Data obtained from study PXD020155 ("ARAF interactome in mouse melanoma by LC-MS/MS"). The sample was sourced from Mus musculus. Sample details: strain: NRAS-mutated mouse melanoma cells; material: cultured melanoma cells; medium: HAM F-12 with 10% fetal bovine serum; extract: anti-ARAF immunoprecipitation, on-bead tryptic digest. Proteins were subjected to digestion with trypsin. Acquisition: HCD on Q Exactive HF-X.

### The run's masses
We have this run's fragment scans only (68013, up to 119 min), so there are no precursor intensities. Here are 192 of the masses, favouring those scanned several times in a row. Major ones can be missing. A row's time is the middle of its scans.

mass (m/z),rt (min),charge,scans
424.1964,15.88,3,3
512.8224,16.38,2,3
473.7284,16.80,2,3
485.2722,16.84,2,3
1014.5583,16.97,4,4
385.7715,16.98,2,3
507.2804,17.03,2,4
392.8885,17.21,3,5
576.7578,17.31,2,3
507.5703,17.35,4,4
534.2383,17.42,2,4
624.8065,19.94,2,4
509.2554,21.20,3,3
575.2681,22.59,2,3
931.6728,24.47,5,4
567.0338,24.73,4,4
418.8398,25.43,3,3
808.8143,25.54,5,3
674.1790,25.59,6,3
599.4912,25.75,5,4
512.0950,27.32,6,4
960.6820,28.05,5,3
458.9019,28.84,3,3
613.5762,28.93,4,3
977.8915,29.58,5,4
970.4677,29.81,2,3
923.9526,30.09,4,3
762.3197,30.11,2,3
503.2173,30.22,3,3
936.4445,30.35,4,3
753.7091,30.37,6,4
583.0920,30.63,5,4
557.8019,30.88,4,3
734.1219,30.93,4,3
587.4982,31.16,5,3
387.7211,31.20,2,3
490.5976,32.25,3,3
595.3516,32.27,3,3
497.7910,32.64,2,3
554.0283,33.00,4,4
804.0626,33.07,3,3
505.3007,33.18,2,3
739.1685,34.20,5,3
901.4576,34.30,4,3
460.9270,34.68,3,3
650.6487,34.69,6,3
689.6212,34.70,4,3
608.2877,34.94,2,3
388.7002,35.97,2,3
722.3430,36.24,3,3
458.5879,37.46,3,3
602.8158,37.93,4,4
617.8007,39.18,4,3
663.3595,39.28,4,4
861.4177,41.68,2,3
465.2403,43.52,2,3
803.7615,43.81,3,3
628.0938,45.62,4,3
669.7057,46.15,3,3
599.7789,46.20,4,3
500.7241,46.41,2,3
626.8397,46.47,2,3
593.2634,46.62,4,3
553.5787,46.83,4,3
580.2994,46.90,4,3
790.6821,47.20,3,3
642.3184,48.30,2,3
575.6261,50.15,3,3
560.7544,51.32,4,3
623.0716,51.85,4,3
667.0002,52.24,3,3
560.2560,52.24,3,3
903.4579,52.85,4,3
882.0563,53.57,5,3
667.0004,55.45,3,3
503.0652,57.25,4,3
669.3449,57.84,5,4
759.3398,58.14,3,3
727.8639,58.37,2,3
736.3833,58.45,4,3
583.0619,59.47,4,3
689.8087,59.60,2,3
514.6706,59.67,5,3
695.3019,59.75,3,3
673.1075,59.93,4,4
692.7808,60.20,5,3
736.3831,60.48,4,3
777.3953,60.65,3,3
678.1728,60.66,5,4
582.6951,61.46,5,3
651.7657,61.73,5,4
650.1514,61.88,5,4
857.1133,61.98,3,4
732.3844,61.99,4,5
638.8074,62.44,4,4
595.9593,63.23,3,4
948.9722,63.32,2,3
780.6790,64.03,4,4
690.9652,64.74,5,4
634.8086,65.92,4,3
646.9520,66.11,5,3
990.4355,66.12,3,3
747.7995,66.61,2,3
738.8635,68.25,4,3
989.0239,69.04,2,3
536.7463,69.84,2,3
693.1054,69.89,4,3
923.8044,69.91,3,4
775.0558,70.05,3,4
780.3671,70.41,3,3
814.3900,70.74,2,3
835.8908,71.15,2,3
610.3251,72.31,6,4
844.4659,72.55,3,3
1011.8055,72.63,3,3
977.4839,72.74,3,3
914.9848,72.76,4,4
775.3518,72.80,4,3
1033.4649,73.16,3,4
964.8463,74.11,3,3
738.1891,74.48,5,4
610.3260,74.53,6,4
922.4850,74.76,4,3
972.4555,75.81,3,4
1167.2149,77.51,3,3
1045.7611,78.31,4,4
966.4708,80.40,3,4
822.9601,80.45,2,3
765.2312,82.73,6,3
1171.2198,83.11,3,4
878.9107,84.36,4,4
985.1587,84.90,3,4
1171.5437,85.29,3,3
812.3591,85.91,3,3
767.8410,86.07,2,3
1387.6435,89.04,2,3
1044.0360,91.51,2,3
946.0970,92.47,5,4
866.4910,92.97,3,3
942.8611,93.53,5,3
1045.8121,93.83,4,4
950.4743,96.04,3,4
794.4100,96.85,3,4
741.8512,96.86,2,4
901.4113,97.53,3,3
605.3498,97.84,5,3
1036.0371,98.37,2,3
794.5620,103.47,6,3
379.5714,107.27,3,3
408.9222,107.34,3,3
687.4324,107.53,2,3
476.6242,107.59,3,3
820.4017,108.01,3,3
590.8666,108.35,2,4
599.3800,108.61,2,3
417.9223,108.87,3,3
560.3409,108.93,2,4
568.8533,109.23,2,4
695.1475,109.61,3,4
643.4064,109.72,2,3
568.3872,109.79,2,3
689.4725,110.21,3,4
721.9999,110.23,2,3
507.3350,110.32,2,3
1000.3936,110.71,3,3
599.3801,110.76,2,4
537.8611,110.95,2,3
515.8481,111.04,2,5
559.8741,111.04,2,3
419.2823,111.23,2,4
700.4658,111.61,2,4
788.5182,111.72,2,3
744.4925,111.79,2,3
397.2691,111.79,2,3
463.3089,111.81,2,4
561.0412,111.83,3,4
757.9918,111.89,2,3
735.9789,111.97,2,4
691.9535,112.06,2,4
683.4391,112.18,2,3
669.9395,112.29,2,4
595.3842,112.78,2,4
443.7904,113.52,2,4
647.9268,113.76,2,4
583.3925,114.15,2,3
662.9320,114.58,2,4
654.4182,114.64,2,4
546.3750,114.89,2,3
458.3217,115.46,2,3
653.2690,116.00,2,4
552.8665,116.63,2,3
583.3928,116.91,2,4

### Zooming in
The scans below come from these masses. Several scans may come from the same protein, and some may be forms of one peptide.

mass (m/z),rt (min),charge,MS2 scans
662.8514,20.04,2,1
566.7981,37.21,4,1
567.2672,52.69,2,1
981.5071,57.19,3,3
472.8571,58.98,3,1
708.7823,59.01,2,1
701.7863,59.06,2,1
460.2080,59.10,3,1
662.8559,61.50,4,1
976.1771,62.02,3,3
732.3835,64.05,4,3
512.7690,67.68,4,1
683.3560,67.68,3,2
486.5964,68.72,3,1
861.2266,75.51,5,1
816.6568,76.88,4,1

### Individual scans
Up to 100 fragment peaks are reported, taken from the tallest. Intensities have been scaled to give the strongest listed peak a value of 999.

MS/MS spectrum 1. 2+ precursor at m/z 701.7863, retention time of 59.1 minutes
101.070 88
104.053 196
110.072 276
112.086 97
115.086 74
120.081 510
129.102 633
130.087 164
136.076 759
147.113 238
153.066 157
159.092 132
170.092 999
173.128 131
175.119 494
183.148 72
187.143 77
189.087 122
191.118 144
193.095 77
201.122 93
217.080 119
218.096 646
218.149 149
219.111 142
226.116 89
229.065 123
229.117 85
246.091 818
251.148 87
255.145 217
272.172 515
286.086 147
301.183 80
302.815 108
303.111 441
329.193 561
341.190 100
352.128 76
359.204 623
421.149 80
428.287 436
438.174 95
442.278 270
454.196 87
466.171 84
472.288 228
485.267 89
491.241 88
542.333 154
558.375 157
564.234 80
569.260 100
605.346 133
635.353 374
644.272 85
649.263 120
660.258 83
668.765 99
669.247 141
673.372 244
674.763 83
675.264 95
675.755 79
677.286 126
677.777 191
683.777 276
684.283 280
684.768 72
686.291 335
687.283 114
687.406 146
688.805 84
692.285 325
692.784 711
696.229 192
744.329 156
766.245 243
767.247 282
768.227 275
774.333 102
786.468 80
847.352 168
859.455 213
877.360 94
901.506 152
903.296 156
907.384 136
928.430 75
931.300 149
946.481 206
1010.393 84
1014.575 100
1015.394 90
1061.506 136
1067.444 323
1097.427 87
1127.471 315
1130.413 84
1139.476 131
Interpreted peaks:
- imm. M, 104.053
- imm. R-NH3, 112.086
- imm. Y, 136.076
- y1, 175.119
- a2, 218.096
- b2-NH3, 229.065
- b2, 246.091
- y2-NH3, 255.145
- y2, 272.172
- b3-NH3, 286.086
- b3, 303.111
- y3-H2O, 341.190
- y3, 359.204
- b4, 466.171
- y4, 472.288
- y5, 635.353
- precursor-H2O++, 692.784
- b6, 768.227
- y6, 774.333
- a7, 903.296
- b7, 931.300
- y9-H2O, 1139.476
Peptide candidates:
1) NMGYYDYISPR and an aluminium ion in place of three protons (+23.958 Da), position not fixed by the fragments [90%]

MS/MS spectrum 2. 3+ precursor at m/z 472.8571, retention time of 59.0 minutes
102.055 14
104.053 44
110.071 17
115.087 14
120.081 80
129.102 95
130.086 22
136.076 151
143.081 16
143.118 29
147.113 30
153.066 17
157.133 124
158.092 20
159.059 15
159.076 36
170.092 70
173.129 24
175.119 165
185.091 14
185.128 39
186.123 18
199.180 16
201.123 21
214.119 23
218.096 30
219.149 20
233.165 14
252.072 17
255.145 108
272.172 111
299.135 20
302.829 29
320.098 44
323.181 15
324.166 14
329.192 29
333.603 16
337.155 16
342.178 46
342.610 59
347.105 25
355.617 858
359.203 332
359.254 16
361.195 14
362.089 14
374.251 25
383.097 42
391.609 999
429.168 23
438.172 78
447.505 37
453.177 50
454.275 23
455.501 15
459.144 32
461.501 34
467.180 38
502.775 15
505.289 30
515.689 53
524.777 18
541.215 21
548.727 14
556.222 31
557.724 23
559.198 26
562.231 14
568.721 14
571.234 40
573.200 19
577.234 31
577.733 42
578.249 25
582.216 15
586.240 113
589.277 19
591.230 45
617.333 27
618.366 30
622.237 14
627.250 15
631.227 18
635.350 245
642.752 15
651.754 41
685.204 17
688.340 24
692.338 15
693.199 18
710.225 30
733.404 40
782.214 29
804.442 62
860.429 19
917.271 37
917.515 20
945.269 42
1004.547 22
Relative to scan 1, the neutral mass is about 13.99 Da heavier. Recurring here: that scan's y1, y2, y3 and y5. Shifted by that mass: scan 1's b6 to 782.214.
Interpreted peaks:
- imm. M, 104.053
- imm. Y, 136.076
- y1-NH3, 158.092
- y1, 175.119
- a2, 218.096
- y2-NH3, 255.145
- y2, 272.172
- y3-NH3, 342.178
- y3, 359.203
- y4-H2O, 454.275
- precursor-NH3+++, 467.180
- y8-H2O++, 548.727
- y8++, 557.724
- y9-H2O++, 577.234
- y9-NH3++, 577.733
- y9++, 586.240
- y5-H2O, 617.333
- y5, 635.350
- y10-H2O++, 642.752
- y10++, 651.754
- b6, 782.214
- b7, 945.269
Peptide candidates:
1) NMGYYDYISPR plus a calcium ion in place of two protons (+37.947 Da), site not determined [90%]

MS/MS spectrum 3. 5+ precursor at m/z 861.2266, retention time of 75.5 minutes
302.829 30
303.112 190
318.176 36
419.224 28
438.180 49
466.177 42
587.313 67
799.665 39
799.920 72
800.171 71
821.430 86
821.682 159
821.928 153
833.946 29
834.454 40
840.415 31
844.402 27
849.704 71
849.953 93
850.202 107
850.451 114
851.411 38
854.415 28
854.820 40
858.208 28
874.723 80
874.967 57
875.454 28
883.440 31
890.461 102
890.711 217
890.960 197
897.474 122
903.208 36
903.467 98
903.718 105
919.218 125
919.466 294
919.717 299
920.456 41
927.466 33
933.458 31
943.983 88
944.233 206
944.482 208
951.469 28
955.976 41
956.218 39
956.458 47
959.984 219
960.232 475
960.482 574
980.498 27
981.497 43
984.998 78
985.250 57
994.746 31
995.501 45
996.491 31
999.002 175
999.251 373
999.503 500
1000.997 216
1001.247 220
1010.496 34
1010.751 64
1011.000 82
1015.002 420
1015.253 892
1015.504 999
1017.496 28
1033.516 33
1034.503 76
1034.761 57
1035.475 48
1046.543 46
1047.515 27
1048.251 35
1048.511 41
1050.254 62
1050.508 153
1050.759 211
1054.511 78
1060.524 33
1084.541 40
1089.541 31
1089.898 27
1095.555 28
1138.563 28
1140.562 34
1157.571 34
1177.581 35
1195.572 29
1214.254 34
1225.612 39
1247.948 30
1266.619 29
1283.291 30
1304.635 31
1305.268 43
Interpreted peaks:
- b3, 303.112
- y3, 318.176
- y4, 419.224
- a4, 438.180
- b4, 466.177
- y6, 587.313
- y10, 897.474
- y27+++, 981.497
- y13, 1225.612
Peptide candidates:
1) NMGYYDYISPRFM(+15.99)TLLGHSRPIWYVGRDPAAAPATGNK [60%]
2) none of these [40%]

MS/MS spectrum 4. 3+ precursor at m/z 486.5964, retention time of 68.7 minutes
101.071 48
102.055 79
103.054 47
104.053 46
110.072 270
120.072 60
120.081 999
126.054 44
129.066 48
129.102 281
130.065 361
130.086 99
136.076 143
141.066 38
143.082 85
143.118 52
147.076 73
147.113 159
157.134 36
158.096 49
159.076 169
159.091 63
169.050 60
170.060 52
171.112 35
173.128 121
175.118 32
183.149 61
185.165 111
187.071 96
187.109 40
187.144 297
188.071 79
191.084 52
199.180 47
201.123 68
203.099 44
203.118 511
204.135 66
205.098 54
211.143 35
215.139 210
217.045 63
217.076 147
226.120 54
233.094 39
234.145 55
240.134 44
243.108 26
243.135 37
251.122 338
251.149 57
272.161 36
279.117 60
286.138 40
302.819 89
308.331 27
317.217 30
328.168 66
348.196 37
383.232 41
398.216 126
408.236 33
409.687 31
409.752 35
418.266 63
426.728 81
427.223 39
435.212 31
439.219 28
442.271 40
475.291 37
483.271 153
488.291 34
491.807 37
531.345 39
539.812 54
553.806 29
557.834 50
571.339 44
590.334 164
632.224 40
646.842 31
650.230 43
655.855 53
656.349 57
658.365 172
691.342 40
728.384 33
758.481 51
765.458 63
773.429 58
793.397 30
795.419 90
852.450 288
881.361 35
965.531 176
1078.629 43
Interpreted peaks:
- imm. M, 104.053
- imm. H, 110.072
- imm. F, 120.081
- imm. W, 159.091
- y1, 205.098
- a2, 251.122
- b2, 279.117
- y6++, 398.216
- y7++, 426.728
- y8++, 483.271
- y9++, 539.812
- y4, 571.339
- y10++, 590.334
- y11-H2O++, 646.842
- y11++, 655.855
- y5, 658.365
- y6, 795.419
- y7, 852.450
- y8, 965.531
- y9, 1078.629
Peptide candidates:
1) FMTLLGHSRPIW [99%]

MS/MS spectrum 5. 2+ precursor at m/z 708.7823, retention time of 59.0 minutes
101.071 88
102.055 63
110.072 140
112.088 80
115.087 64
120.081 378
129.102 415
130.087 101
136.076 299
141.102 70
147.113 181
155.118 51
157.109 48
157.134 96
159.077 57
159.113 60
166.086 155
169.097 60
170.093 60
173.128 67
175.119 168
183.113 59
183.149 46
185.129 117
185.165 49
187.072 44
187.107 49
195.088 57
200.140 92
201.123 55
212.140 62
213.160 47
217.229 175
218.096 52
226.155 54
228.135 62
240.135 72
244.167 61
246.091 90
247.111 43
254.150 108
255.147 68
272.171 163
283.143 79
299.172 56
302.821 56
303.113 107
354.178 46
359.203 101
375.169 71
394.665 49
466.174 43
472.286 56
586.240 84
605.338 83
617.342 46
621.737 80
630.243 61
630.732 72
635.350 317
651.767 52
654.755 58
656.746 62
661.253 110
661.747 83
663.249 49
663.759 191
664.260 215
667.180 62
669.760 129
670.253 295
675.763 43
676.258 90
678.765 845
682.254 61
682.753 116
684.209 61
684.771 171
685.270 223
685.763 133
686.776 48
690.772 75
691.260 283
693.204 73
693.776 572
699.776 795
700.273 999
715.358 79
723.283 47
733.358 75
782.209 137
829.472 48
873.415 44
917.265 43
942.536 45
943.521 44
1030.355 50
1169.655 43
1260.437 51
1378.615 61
Same neutral mass as scan 2, at another charge and at about the same time. The peaks in common include scan 2's b6, y1, y2, y3, y5, y9++ and y10++.
Interpreted peaks:
- imm. R-NH3, 112.088
- imm. Y, 136.076
- y1-H2O, 157.109
- y1, 175.119
- a2, 218.096
- b2, 246.091
- y2-NH3, 255.147
- y2, 272.171
- b3, 303.113
- y3, 359.203
- y6++, 394.665
- b4, 466.174
- y4, 472.286
- y9++, 586.240
- y5-H2O, 617.342
- y5, 635.350
- y10++, 651.767
- precursor-H2O++, 699.776
- precursor-NH3++, 700.273
- b6, 782.209
Peptide candidates:
1) NMGYYDYISPR and a calcium ion in place of two protons (+37.947 Da), position not fixed by the fragments [75%]
2) none of these [25%]

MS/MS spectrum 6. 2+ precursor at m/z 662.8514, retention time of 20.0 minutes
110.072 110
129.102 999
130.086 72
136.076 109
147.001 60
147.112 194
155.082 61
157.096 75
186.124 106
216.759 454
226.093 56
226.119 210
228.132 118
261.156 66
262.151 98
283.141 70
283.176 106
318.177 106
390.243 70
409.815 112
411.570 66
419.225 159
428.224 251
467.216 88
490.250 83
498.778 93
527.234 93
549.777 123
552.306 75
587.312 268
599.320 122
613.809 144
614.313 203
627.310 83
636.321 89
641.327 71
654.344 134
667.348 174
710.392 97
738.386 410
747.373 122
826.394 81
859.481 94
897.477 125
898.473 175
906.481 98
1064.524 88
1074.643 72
Interpreted peaks:
- a2, 129.102
- y1-NH3, 130.086
- y1, 147.112
- b2, 157.096
- y2, 261.156
- y3, 318.177
- y4, 419.225
- b4, 428.224
- y6, 587.312
- y7-NH3, 641.327
- precursor-NH3++, 654.344
- b7, 667.348
- a8, 710.392
- b8, 738.386
- y10, 897.477
- b10, 906.481
Peptide candidates:
1) VGRDPAAAPATGNK [99%]

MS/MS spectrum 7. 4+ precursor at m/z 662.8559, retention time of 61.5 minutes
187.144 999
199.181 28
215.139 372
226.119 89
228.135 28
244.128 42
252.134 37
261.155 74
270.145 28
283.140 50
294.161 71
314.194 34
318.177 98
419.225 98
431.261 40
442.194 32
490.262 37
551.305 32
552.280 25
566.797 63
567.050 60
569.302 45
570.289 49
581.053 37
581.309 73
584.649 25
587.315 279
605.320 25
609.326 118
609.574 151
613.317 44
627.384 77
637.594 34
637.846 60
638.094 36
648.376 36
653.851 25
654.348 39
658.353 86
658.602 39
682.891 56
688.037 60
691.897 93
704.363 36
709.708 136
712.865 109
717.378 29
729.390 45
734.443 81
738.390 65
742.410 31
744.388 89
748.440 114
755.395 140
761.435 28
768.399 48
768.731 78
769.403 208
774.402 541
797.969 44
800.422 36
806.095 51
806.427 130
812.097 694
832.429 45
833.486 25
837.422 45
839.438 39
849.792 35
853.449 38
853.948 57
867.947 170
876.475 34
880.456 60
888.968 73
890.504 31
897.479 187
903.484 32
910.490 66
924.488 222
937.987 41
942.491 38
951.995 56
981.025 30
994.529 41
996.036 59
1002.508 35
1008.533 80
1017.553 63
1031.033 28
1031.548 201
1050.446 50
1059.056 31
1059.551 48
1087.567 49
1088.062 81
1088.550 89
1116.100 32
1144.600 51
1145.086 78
Compared with scan 6, this peptide measures about 1323.71 Da heavier. Shared peaks include scan 6's y2, y3, y4, y6 and y10.
Interpreted peaks:
- a2, 187.144
- b2, 215.139
- y2-NH3, 244.128
- int. PAT-H2O, 252.134
- y2, 261.155
- int. PAT, 270.145
- y6++, 294.161
- y3, 318.177
- y4, 419.225
- y5, 490.262
- y6-H2O, 569.302
- y6-NH3, 570.289
- y22++++, 581.053
- y22++++ isotope, 581.309
- b15+++, 584.649
- y6, 587.315
- y23++++, 609.326
- y23++++ isotope, 609.574
- y13++, 613.317
- y24++++, 637.594
- y24++++ isotope, 637.846
- y24++++ 2nd isotope, 638.094
- b11-H2O++, 653.851
- b11-NH3++, 654.348
- y7, 658.353
- precursor-NH3++++, 658.602
- b19+++, 688.037
- y20+++, 709.708
- y8, 729.390
- y15++, 744.388
- y21+++, 755.395
- y22+++, 774.402
- y9, 800.422
- y23+++, 812.097
- y16++, 837.422
- y24+++, 849.792
- b15++, 876.475
- y10-NH3, 880.456
- y10, 897.479
- y18++, 942.491
- b17-NH3++, 951.995
- b18++, 996.036
- b19++, 1031.548
Peptide candidates:
1) TLLGHSRPIWYVGRDPAAAPATGNK [99%]

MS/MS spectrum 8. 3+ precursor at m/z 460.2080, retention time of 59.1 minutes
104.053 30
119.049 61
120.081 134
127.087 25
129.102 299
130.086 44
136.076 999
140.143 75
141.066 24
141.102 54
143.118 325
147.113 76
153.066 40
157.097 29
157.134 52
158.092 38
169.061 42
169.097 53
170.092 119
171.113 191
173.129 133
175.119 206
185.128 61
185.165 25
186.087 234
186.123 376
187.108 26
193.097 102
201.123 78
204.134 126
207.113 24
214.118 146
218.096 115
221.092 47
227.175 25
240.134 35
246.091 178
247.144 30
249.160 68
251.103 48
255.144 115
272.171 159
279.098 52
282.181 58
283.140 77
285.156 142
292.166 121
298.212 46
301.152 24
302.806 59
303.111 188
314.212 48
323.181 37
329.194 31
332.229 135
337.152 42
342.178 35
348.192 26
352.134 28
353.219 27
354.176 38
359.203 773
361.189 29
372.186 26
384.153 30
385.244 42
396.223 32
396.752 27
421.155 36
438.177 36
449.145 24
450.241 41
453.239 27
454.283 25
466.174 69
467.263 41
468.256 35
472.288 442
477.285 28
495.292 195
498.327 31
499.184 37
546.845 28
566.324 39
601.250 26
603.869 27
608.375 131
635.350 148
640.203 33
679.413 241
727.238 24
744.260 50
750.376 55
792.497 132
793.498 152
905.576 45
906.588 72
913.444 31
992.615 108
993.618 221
Compared with scan 1, this peptide measures about 23.96 Da lighter. Recurring here: that scan's b2, b3, b4, y1, y2, y3, y4 and y5. Moved by the same mass: that scan's b6 to 744.260, y6 to 750.376.
Interpreted peaks:
- imm. M, 104.053
- imm. Y, 136.076
- y1-NH3, 158.092
- y1, 175.119
- a2, 218.096
- b2, 246.091
- y2-NH3, 255.144
- y2, 272.171
- b3, 303.111
- y3-NH3, 342.178
- int. MGY, 352.134
- y3, 359.203
- int. GYY, 384.153
- a4, 438.177
- b4-NH3, 449.145
- b4, 466.174
- y4, 472.288
- int. GYYD, 499.184
- y5, 635.350
- b6-NH3, 727.238
- b6, 744.260
- y6, 750.376
- y7, 913.444
Peptide candidates:
1) NMGYYDYISPR [99%]
Probably mixed in: VANVSLLALYKGK (3+, m/z 459.28): y1 147.113, b2 171.113, y2 204.134, b3 285.156, y3 332.229, y4 495.292, y5 608.375, y6 679.413, y7 792.497, y8 905.576, y9 992.615

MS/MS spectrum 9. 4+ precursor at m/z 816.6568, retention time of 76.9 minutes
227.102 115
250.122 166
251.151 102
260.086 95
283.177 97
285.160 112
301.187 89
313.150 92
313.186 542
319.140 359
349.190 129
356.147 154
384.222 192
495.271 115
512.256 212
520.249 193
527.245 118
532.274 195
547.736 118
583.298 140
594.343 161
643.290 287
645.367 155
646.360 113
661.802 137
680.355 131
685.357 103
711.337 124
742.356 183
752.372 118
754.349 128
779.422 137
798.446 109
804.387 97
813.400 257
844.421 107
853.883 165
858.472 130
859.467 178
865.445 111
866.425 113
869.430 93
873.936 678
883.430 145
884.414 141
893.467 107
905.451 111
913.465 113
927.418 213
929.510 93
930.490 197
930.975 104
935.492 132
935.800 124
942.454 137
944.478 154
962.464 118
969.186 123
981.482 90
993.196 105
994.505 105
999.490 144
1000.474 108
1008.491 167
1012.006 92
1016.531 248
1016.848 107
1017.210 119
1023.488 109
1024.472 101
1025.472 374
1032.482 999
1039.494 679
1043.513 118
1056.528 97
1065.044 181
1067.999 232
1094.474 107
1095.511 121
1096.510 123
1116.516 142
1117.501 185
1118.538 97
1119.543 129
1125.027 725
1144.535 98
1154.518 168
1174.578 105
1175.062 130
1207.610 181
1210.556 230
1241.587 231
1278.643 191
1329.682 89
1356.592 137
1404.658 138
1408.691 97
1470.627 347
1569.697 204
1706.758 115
Interpreted peaks:
- b2-NH3, 227.102
- b9-H2O++, 512.256
- b6, 685.357
- y6, 752.372
- b7, 798.446
- y7, 865.445
- y16++, 873.936
- b8, 913.465
- y17++, 930.490
- y8, 994.505
- y18++, 1012.006
- y11, 1207.610
- b11, 1241.587
- y12, 1278.643
- b12, 1404.658
Peptide candidates:
1) KDVDVQIDQEAYLPEEIAGGVEIYNGDRK [90%]

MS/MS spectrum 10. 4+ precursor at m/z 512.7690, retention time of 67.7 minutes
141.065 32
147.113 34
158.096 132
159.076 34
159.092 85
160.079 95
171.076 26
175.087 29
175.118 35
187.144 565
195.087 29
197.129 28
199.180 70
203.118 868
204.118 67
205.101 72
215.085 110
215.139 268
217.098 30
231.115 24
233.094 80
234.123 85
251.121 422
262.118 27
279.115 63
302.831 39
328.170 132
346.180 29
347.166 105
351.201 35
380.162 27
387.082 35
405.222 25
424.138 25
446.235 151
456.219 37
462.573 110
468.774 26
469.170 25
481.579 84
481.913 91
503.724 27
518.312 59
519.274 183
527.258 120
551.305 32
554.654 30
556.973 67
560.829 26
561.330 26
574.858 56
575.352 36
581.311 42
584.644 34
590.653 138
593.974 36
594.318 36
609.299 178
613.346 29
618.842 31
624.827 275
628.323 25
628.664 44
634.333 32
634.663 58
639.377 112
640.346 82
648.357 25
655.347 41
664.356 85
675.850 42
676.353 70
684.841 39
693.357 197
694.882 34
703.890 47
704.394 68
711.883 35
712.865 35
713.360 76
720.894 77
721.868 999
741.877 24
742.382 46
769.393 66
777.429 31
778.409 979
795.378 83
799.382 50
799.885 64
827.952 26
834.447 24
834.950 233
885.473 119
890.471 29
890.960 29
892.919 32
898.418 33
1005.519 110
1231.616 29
Compared with scan 4, this peptide measures about 590.28 Da heavier. Shared peaks include scan 4's b2. Moved by the same mass, divided by the ion's charge: that scan's y1 to 795.378 (y6 here), y6++ to 693.357 (y11++ here), y7++ to 721.868 (y12++ here), y8++ to 778.409 (y13++ here), y9++ to 834.950 (y14++ here).
Interpreted peaks:
- imm. W, 159.092
- int. TL-CO, 187.144
- int. GH, 195.087
- int. TL-H2O, 197.129
- int. MT-CO, 205.101
- int. MT-H2O, 215.085
- int. TL, 215.139
- int. MT, 233.094
- a2, 251.121
- b2, 279.115
- int. MTL-H2O, 328.170
- int. MTL, 346.180
- y3, 347.166
- b3, 380.162
- y4, 446.235
- y11+++, 462.573
- y12+++, 481.579
- y12+++ isotope, 481.913
- y13+++, 519.274
- y14+++, 556.973
- y9++, 581.311
- y15+++, 590.653
- y5, 609.299
- y10++, 624.827
- y16+++, 634.333
- y16+++ isotope, 634.663
- y11-NH3++, 684.841
- y11++, 693.357
- y12-H2O++, 712.865
- y12-NH3++, 713.360
- y12++, 721.868
- y13++, 778.409
- y6, 795.378
- y14++, 834.950
- y15++, 885.473
- y8, 1005.519
- y10-NH3, 1231.616
Peptide candidates:
1) FMTLLGHSRPIWYVGRD [99%]

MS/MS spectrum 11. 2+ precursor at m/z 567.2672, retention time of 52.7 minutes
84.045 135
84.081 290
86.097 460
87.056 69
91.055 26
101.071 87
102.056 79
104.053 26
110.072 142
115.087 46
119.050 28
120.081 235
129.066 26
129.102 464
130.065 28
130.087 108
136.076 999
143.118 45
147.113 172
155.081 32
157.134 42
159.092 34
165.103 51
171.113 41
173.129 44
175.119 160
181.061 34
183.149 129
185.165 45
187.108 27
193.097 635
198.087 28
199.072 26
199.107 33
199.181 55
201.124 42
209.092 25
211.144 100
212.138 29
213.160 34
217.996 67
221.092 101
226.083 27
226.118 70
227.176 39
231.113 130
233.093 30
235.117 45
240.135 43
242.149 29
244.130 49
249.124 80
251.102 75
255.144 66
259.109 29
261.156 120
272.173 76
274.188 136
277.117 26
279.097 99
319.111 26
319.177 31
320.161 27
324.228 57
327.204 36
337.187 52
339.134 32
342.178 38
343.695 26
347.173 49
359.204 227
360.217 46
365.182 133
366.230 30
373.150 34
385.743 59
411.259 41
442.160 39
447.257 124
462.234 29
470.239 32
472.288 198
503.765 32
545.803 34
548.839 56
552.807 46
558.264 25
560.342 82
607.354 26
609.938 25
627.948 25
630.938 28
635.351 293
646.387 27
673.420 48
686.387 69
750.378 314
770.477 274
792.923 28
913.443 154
Compared with scan 8, the neutral mass is about 245.08 Da lighter. The peaks in common include scan 8's y1, y2, y3, y4, y5, y6 and y7. Shifted by that mass: that scan's b4 to 221.092 (b2 here).
Interpreted peaks:
- imm. L/I, 86.097
- imm. Y, 136.076
- y1, 175.119
- a2, 193.097
- b2, 221.092
- y2-NH3, 255.144
- y2, 272.173
- y3-NH3, 342.178
- y3, 359.204
- int. YYD, 442.160
- y4, 472.288
- precursor-H2O++, 558.264
- y5, 635.351
- y6, 750.378
- y7, 913.443
Peptide candidates:
1) GYYDYISPR [99%]

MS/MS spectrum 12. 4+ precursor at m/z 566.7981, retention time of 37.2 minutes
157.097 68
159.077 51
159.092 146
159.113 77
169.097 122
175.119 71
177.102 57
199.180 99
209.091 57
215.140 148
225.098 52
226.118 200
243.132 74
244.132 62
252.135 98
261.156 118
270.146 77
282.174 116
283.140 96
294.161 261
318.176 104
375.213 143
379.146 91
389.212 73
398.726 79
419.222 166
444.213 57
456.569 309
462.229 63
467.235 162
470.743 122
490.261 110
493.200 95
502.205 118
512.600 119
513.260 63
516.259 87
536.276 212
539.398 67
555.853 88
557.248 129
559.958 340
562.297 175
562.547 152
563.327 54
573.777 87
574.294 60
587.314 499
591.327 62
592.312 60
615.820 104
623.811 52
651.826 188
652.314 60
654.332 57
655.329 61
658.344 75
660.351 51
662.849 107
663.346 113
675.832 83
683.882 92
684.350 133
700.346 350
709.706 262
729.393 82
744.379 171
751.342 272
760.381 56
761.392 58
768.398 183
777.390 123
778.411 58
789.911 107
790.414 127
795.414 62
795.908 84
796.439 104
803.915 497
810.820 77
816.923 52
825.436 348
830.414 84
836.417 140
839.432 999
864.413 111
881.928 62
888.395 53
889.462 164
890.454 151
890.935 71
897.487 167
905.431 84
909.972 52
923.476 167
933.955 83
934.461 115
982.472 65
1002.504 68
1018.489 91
Relative to scan 7, this peptide measures about 384.23 Da lighter. The peaks in common include that scan's y5, y6, y6++, y7, y8, y10, y15++ and y20+++. Moved by the same mass, divided by the ion's charge: that scan's b15++ to 684.350 (b11++ here), b15+++ to 456.569 (b11+++ here), b18++ to 803.915 (b14++ here), b19++ to 839.432 (b15++ here), b19+++ to 559.958 (b15+++ here).
Interpreted peaks:
- int. VG, 157.097
- int. TG, 159.077
- imm. W, 159.092
- int. PA, 169.097
- b2, 225.098
- y2-NH3, 244.132
- int. PAT-H2O, 252.135
- y2, 261.156
- int. PAT, 270.146
- y6++, 294.161
- y3, 318.176
- b6++, 389.212
- y4, 419.222
- b11+++, 456.569
- b7-NH3++, 462.229
- b7++, 470.743
- y5, 490.261
- b13+++, 512.600
- b14+++, 536.276
- b15+++, 559.958
- precursor-H2O++++, 562.297
- precursor-NH3++++, 562.547
- y6, 587.314
- b5, 591.327
- b16+++, 592.312
- y14-NH3++, 654.332
- y7, 658.344
- y14++, 662.849
- y14++ isotope, 663.346
- b11-NH3++, 675.832
- b11++, 684.350
- y20+++, 709.706
- y8, 729.393
- y15++, 744.379
- b6-NH3, 760.381
- b13++, 768.398
- b14++, 803.915
- b15++, 839.432
- y10, 897.487
- b17++, 923.476
- b19++, 1002.504
Peptide candidates:
1) HSRPIWYVGRDPAAAPATGNK [99%]

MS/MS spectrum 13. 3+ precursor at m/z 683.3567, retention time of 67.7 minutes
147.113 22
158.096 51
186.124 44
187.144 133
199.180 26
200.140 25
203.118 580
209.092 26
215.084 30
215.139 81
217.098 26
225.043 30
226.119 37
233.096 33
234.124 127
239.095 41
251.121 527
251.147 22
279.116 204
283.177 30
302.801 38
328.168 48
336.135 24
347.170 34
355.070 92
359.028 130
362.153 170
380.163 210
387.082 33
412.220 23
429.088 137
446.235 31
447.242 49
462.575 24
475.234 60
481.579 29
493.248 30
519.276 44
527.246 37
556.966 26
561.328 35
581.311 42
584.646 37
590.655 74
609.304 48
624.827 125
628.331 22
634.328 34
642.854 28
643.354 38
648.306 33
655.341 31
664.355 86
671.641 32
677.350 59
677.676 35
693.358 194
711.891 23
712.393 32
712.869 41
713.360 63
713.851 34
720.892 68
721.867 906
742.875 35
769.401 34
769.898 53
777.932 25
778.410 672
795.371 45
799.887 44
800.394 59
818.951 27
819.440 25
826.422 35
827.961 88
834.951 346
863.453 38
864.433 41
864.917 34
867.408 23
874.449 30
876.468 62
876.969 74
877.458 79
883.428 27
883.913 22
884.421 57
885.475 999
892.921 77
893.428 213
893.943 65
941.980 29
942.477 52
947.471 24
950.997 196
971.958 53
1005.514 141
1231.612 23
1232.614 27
The same neutral mass as scan 10, at another charge and at about the same time. Shared peaks include scan 10's y11++, y12++, y13++, y14++, y14+++, y15++, y15+++ and y16+++.
Interpreted peaks:
- int. TL-CO, 187.144
- int. MT-H2O, 215.084
- int. TL, 215.139
- int. MT, 233.096
- a2, 251.121
- b2, 279.116
- y3, 347.170
- b3-H2O, 362.153
- b3, 380.163
- y4, 446.235
- b4-H2O, 475.234
- b4, 493.248
- y14+++, 556.966
- y9++, 581.311
- y15+++, 590.655
- y5, 609.304
- y10++, 624.827
- y16+++, 634.328
- precursor-H2O+++, 677.350
- precursor-NH3+++, 677.676
- y11++, 693.358
- y12-NH3++, 713.360
- y12++, 721.867
- y13-H2O++, 769.401
- y13-NH3++, 769.898
- y13++, 778.410
- y6, 795.371
- y14++, 834.951
- y15-H2O++, 876.468
- y15-NH3++, 876.969
- y15++, 885.475
- y16-NH3++, 942.477
- y16++, 950.997
- y8, 1005.514
- y10-NH3, 1231.612
- y10-NH3 isotope, 1232.614
Peptide candidates:
1) FMTLLGHSRPIWYVGRD [99%]

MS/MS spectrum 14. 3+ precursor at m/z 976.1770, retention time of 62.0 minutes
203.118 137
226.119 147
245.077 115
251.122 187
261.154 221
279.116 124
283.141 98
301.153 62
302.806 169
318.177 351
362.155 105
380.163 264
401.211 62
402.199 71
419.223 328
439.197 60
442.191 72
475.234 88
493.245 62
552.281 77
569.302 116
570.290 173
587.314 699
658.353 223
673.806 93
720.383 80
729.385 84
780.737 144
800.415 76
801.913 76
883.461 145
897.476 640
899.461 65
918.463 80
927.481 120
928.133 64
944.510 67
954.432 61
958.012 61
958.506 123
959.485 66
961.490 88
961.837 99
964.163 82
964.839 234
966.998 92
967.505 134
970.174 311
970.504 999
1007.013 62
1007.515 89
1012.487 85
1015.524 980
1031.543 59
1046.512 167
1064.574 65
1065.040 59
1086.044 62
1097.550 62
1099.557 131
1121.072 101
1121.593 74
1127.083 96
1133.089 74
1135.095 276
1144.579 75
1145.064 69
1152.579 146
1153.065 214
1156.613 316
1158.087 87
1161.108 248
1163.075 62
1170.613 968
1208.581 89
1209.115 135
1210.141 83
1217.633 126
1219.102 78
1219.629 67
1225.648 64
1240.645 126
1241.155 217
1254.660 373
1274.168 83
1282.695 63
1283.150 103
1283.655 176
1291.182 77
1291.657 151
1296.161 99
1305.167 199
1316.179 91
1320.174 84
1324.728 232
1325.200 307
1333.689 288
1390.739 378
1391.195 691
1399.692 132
Relative to scan 7, the neutral mass is about 278.11 Da heavier. Recurring here: that scan's y2, y3, y4, y6, y7, y8 and y10. Moved by the same mass, divided by the ion's charge: that scan's b2 to 493.245 (b4 here), b15++ to 1015.524 (b17++ here), b18++ to 1135.095 (b20++ here), b19++ to 1170.613 (b21++ here).
Interpreted peaks:
- a2, 251.122
- y2, 261.154
- b2, 279.116
- y3-NH3, 301.153
- y3, 318.177
- b3-H2O, 362.155
- b3, 380.163
- y4-H2O, 401.211
- y4-NH3, 402.199
- y4, 419.223
- b4-H2O, 475.234
- b4, 493.245
- y6-H2O, 569.302
- y6-NH3, 570.290
- y6, 587.314
- y7, 658.353
- b12++, 720.383
- y8, 729.385
- b7, 800.415
- b13++, 801.913
- y10, 897.476
- b16++, 958.012
- b16++ isotope, 958.506
- precursor-H2O+++, 970.174
- precursor-NH3+++, 970.504
- b17-NH3++, 1007.013
- b17-NH3++ isotope, 1007.515
- y11, 1012.487
- b17++, 1015.524
- b19++, 1099.557
- b20++, 1135.095
- y22-NH3++, 1152.579
- y22++, 1161.108
- b21++, 1170.613
- y13-NH3, 1208.581
- y23-NH3++, 1209.115
- b22-H2O++, 1210.141
- y23++, 1217.633
- y13, 1225.648
- b23++, 1254.660
- y24++, 1274.168
- b24-H2O++, 1296.161
- b24++, 1305.167
- y25-NH3++, 1316.179
- y25++, 1324.728
- b25++, 1333.689
Peptide candidates:
1) FMTLLGHSRPIWYVGRDPAAAPATGNK [99%]

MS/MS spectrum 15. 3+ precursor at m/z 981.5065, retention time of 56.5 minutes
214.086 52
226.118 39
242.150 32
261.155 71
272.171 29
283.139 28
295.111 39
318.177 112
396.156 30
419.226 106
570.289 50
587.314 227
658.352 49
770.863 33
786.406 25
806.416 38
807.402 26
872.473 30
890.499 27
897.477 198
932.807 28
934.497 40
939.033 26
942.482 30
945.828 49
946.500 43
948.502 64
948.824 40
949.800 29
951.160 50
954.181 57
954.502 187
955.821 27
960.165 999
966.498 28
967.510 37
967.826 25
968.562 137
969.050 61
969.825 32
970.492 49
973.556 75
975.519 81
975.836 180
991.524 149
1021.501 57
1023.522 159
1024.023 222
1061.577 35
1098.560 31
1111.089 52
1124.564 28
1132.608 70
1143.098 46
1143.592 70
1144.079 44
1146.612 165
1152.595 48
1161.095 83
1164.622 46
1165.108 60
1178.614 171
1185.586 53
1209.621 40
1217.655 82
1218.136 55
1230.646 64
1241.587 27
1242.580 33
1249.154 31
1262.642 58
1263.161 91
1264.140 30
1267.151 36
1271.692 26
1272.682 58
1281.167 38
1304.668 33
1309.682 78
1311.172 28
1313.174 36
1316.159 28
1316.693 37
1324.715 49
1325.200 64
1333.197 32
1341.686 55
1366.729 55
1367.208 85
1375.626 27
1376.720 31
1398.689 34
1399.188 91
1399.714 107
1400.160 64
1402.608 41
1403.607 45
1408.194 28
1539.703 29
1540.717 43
Relative to scan 14, this peptide measures about 15.99 Da heavier. The peaks in common include that scan's y2, y3, y4, y6, y7, y10, y22++ and y23++. Shifted by that mass, divided by the ion's charge: that scan's b2 to 295.111, b3 to 396.156, b17++ to 1023.522, b20++ to 1143.098, b21++ to 1178.614.
Interpreted peaks:
- y2, 261.155
- b2, 295.111
- y3, 318.177
- b3, 396.156
- y4, 419.226
- y6-NH3, 570.289
- y6, 587.314
- y7, 658.352
- y10, 897.477
- y18++, 942.482
- precursor-NH3+++, 975.836
- b17++, 1023.522
- b17++ isotope, 1024.023
- b19-H2O++, 1098.560
- b20++, 1143.098
- b20++ isotope, 1143.592
- y22-NH3++, 1152.595
- y22++, 1161.095
- b21++, 1178.614
- y23++, 1217.655
- b22-H2O++, 1218.136
- b23++, 1262.642
- b24-NH3++, 1304.668
- b24++, 1313.174
- y14, 1324.715
- b25++, 1341.686
- b26++, 1398.689
- b26++ isotope, 1399.188
Peptide candidates:
1) FM(+15.99)TLLGHSRPIWYVGRDPAAAPATGNK [99%]
Probably mixed in: GGYDGYRPSFSNTPNSGYSQSQFTAPR (3+, m/z 981.11): y2 272.171, y7 806.416, y9 1021.501, y11 1241.587, b13 1402.608

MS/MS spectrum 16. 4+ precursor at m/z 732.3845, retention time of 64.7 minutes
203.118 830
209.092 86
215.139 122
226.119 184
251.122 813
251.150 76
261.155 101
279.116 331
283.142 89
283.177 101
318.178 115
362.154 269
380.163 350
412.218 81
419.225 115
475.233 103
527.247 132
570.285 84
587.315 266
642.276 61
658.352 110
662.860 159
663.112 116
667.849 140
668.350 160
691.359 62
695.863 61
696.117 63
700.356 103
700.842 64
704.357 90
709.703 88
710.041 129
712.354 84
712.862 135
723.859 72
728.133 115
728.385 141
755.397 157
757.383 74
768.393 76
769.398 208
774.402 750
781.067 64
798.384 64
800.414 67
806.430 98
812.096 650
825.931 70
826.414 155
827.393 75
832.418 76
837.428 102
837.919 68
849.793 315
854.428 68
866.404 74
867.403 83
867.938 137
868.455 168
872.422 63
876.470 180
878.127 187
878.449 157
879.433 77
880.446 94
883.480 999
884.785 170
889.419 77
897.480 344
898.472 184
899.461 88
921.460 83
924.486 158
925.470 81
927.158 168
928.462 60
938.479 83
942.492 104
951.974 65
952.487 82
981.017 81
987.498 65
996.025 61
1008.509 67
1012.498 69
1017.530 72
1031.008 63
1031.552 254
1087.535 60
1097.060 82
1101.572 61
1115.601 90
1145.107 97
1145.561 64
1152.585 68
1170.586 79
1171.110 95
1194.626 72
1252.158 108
The same neutral mass as scan 14, in a different charge state, but 3 min later. Shared peaks include scan 14's b7, y2, y3, y4, y6, y7, y10 and y11.
Interpreted peaks:
- int. TL, 215.139
- a2, 251.122
- y2, 261.155
- b2, 279.116
- y3, 318.178
- b3-H2O, 362.154
- b3, 380.163
- y4, 419.225
- b4-H2O, 475.233
- y6-NH3, 570.285
- y6, 587.315
- y7, 658.352
- y25++++, 662.860
- y25++++ isotope, 663.112
- b18+++, 709.703
- b18+++ isotope, 710.041
- precursor-NH3++++, 728.133
- precursor-NH3++++ isotope, 728.385
- y21+++, 755.397
- y22+++, 774.402
- b7, 800.414
- y23+++, 812.096
- y16++, 837.428
- y24+++, 849.793
- y10-NH3, 880.446
- y25+++, 883.480
- y10, 897.480
- y26+++, 927.158
- y18++, 942.492
- y11, 1012.498
- y22-NH3++, 1152.585
Peptide candidates:
1) FMTLLGHSRPIWYVGRDPAAAPATGNK [99%]

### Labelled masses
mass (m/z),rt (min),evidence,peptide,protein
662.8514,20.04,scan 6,VGRDPAAAPATGNK,Ogdhl
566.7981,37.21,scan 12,HSRPIWYVGRDPAAAPATGNK,Ogdhl
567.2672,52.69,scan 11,GYYDYISPR,Ogdhl
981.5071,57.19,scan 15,FM(+15.99)TLLGHSRPIWYVGRDPAAAPATGNK,Ogdhl
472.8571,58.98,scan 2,NMGYYDYISPR with a calcium ion in place of two protons (+37.947 Da) (unlocalised),Ogdhl
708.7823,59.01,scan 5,NMGYYDYISPR with a calcium ion in place of two protons (+37.947 Da); the site is not settled (uncertain),"Ogdhl, if the peptide is right"
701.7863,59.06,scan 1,"NMGYYDYISPR plus an aluminium ion in place of three protons (+23.958 Da), site not determined",Ogdhl
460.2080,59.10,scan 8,NMGYYDYISPR,Ogdhl
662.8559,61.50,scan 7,TLLGHSRPIWYVGRDPAAAPATGNK,Ogdhl
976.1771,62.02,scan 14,FMTLLGHSRPIWYVGRDPAAAPATGNK,Ogdhl
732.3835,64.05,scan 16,FMTLLGHSRPIWYVGRDPAAAPATGNK,Ogdhl
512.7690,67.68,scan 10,FMTLLGHSRPIWYVGRD,Ogdhl
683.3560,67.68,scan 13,FMTLLGHSRPIWYVGRD,Ogdhl
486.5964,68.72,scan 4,FMTLLGHSRPIW,Ogdhl
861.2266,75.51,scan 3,NMGYYDYISPRFM(+15.99)TLLGHSRPIWYVGRDPAAAPATGNK (uncertain),"Ogdhl, if the peptide is right"
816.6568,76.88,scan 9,KDVDVQIDQEAYLPEEIAGGVEIYNGDRK,Atp6v1e1

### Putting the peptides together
- Scans 1, 2, 4, 6, 7, 8, 10, 11, 12, 13, 14, 15 and 16: 8 peptides of 2-oxoglutarate dehydrogenase-like, mitochondrial (Ogdhl, B2RXT3). These scans cover residues 948-985 of its 1010 residues. Scans 3 and 5 may belong here too.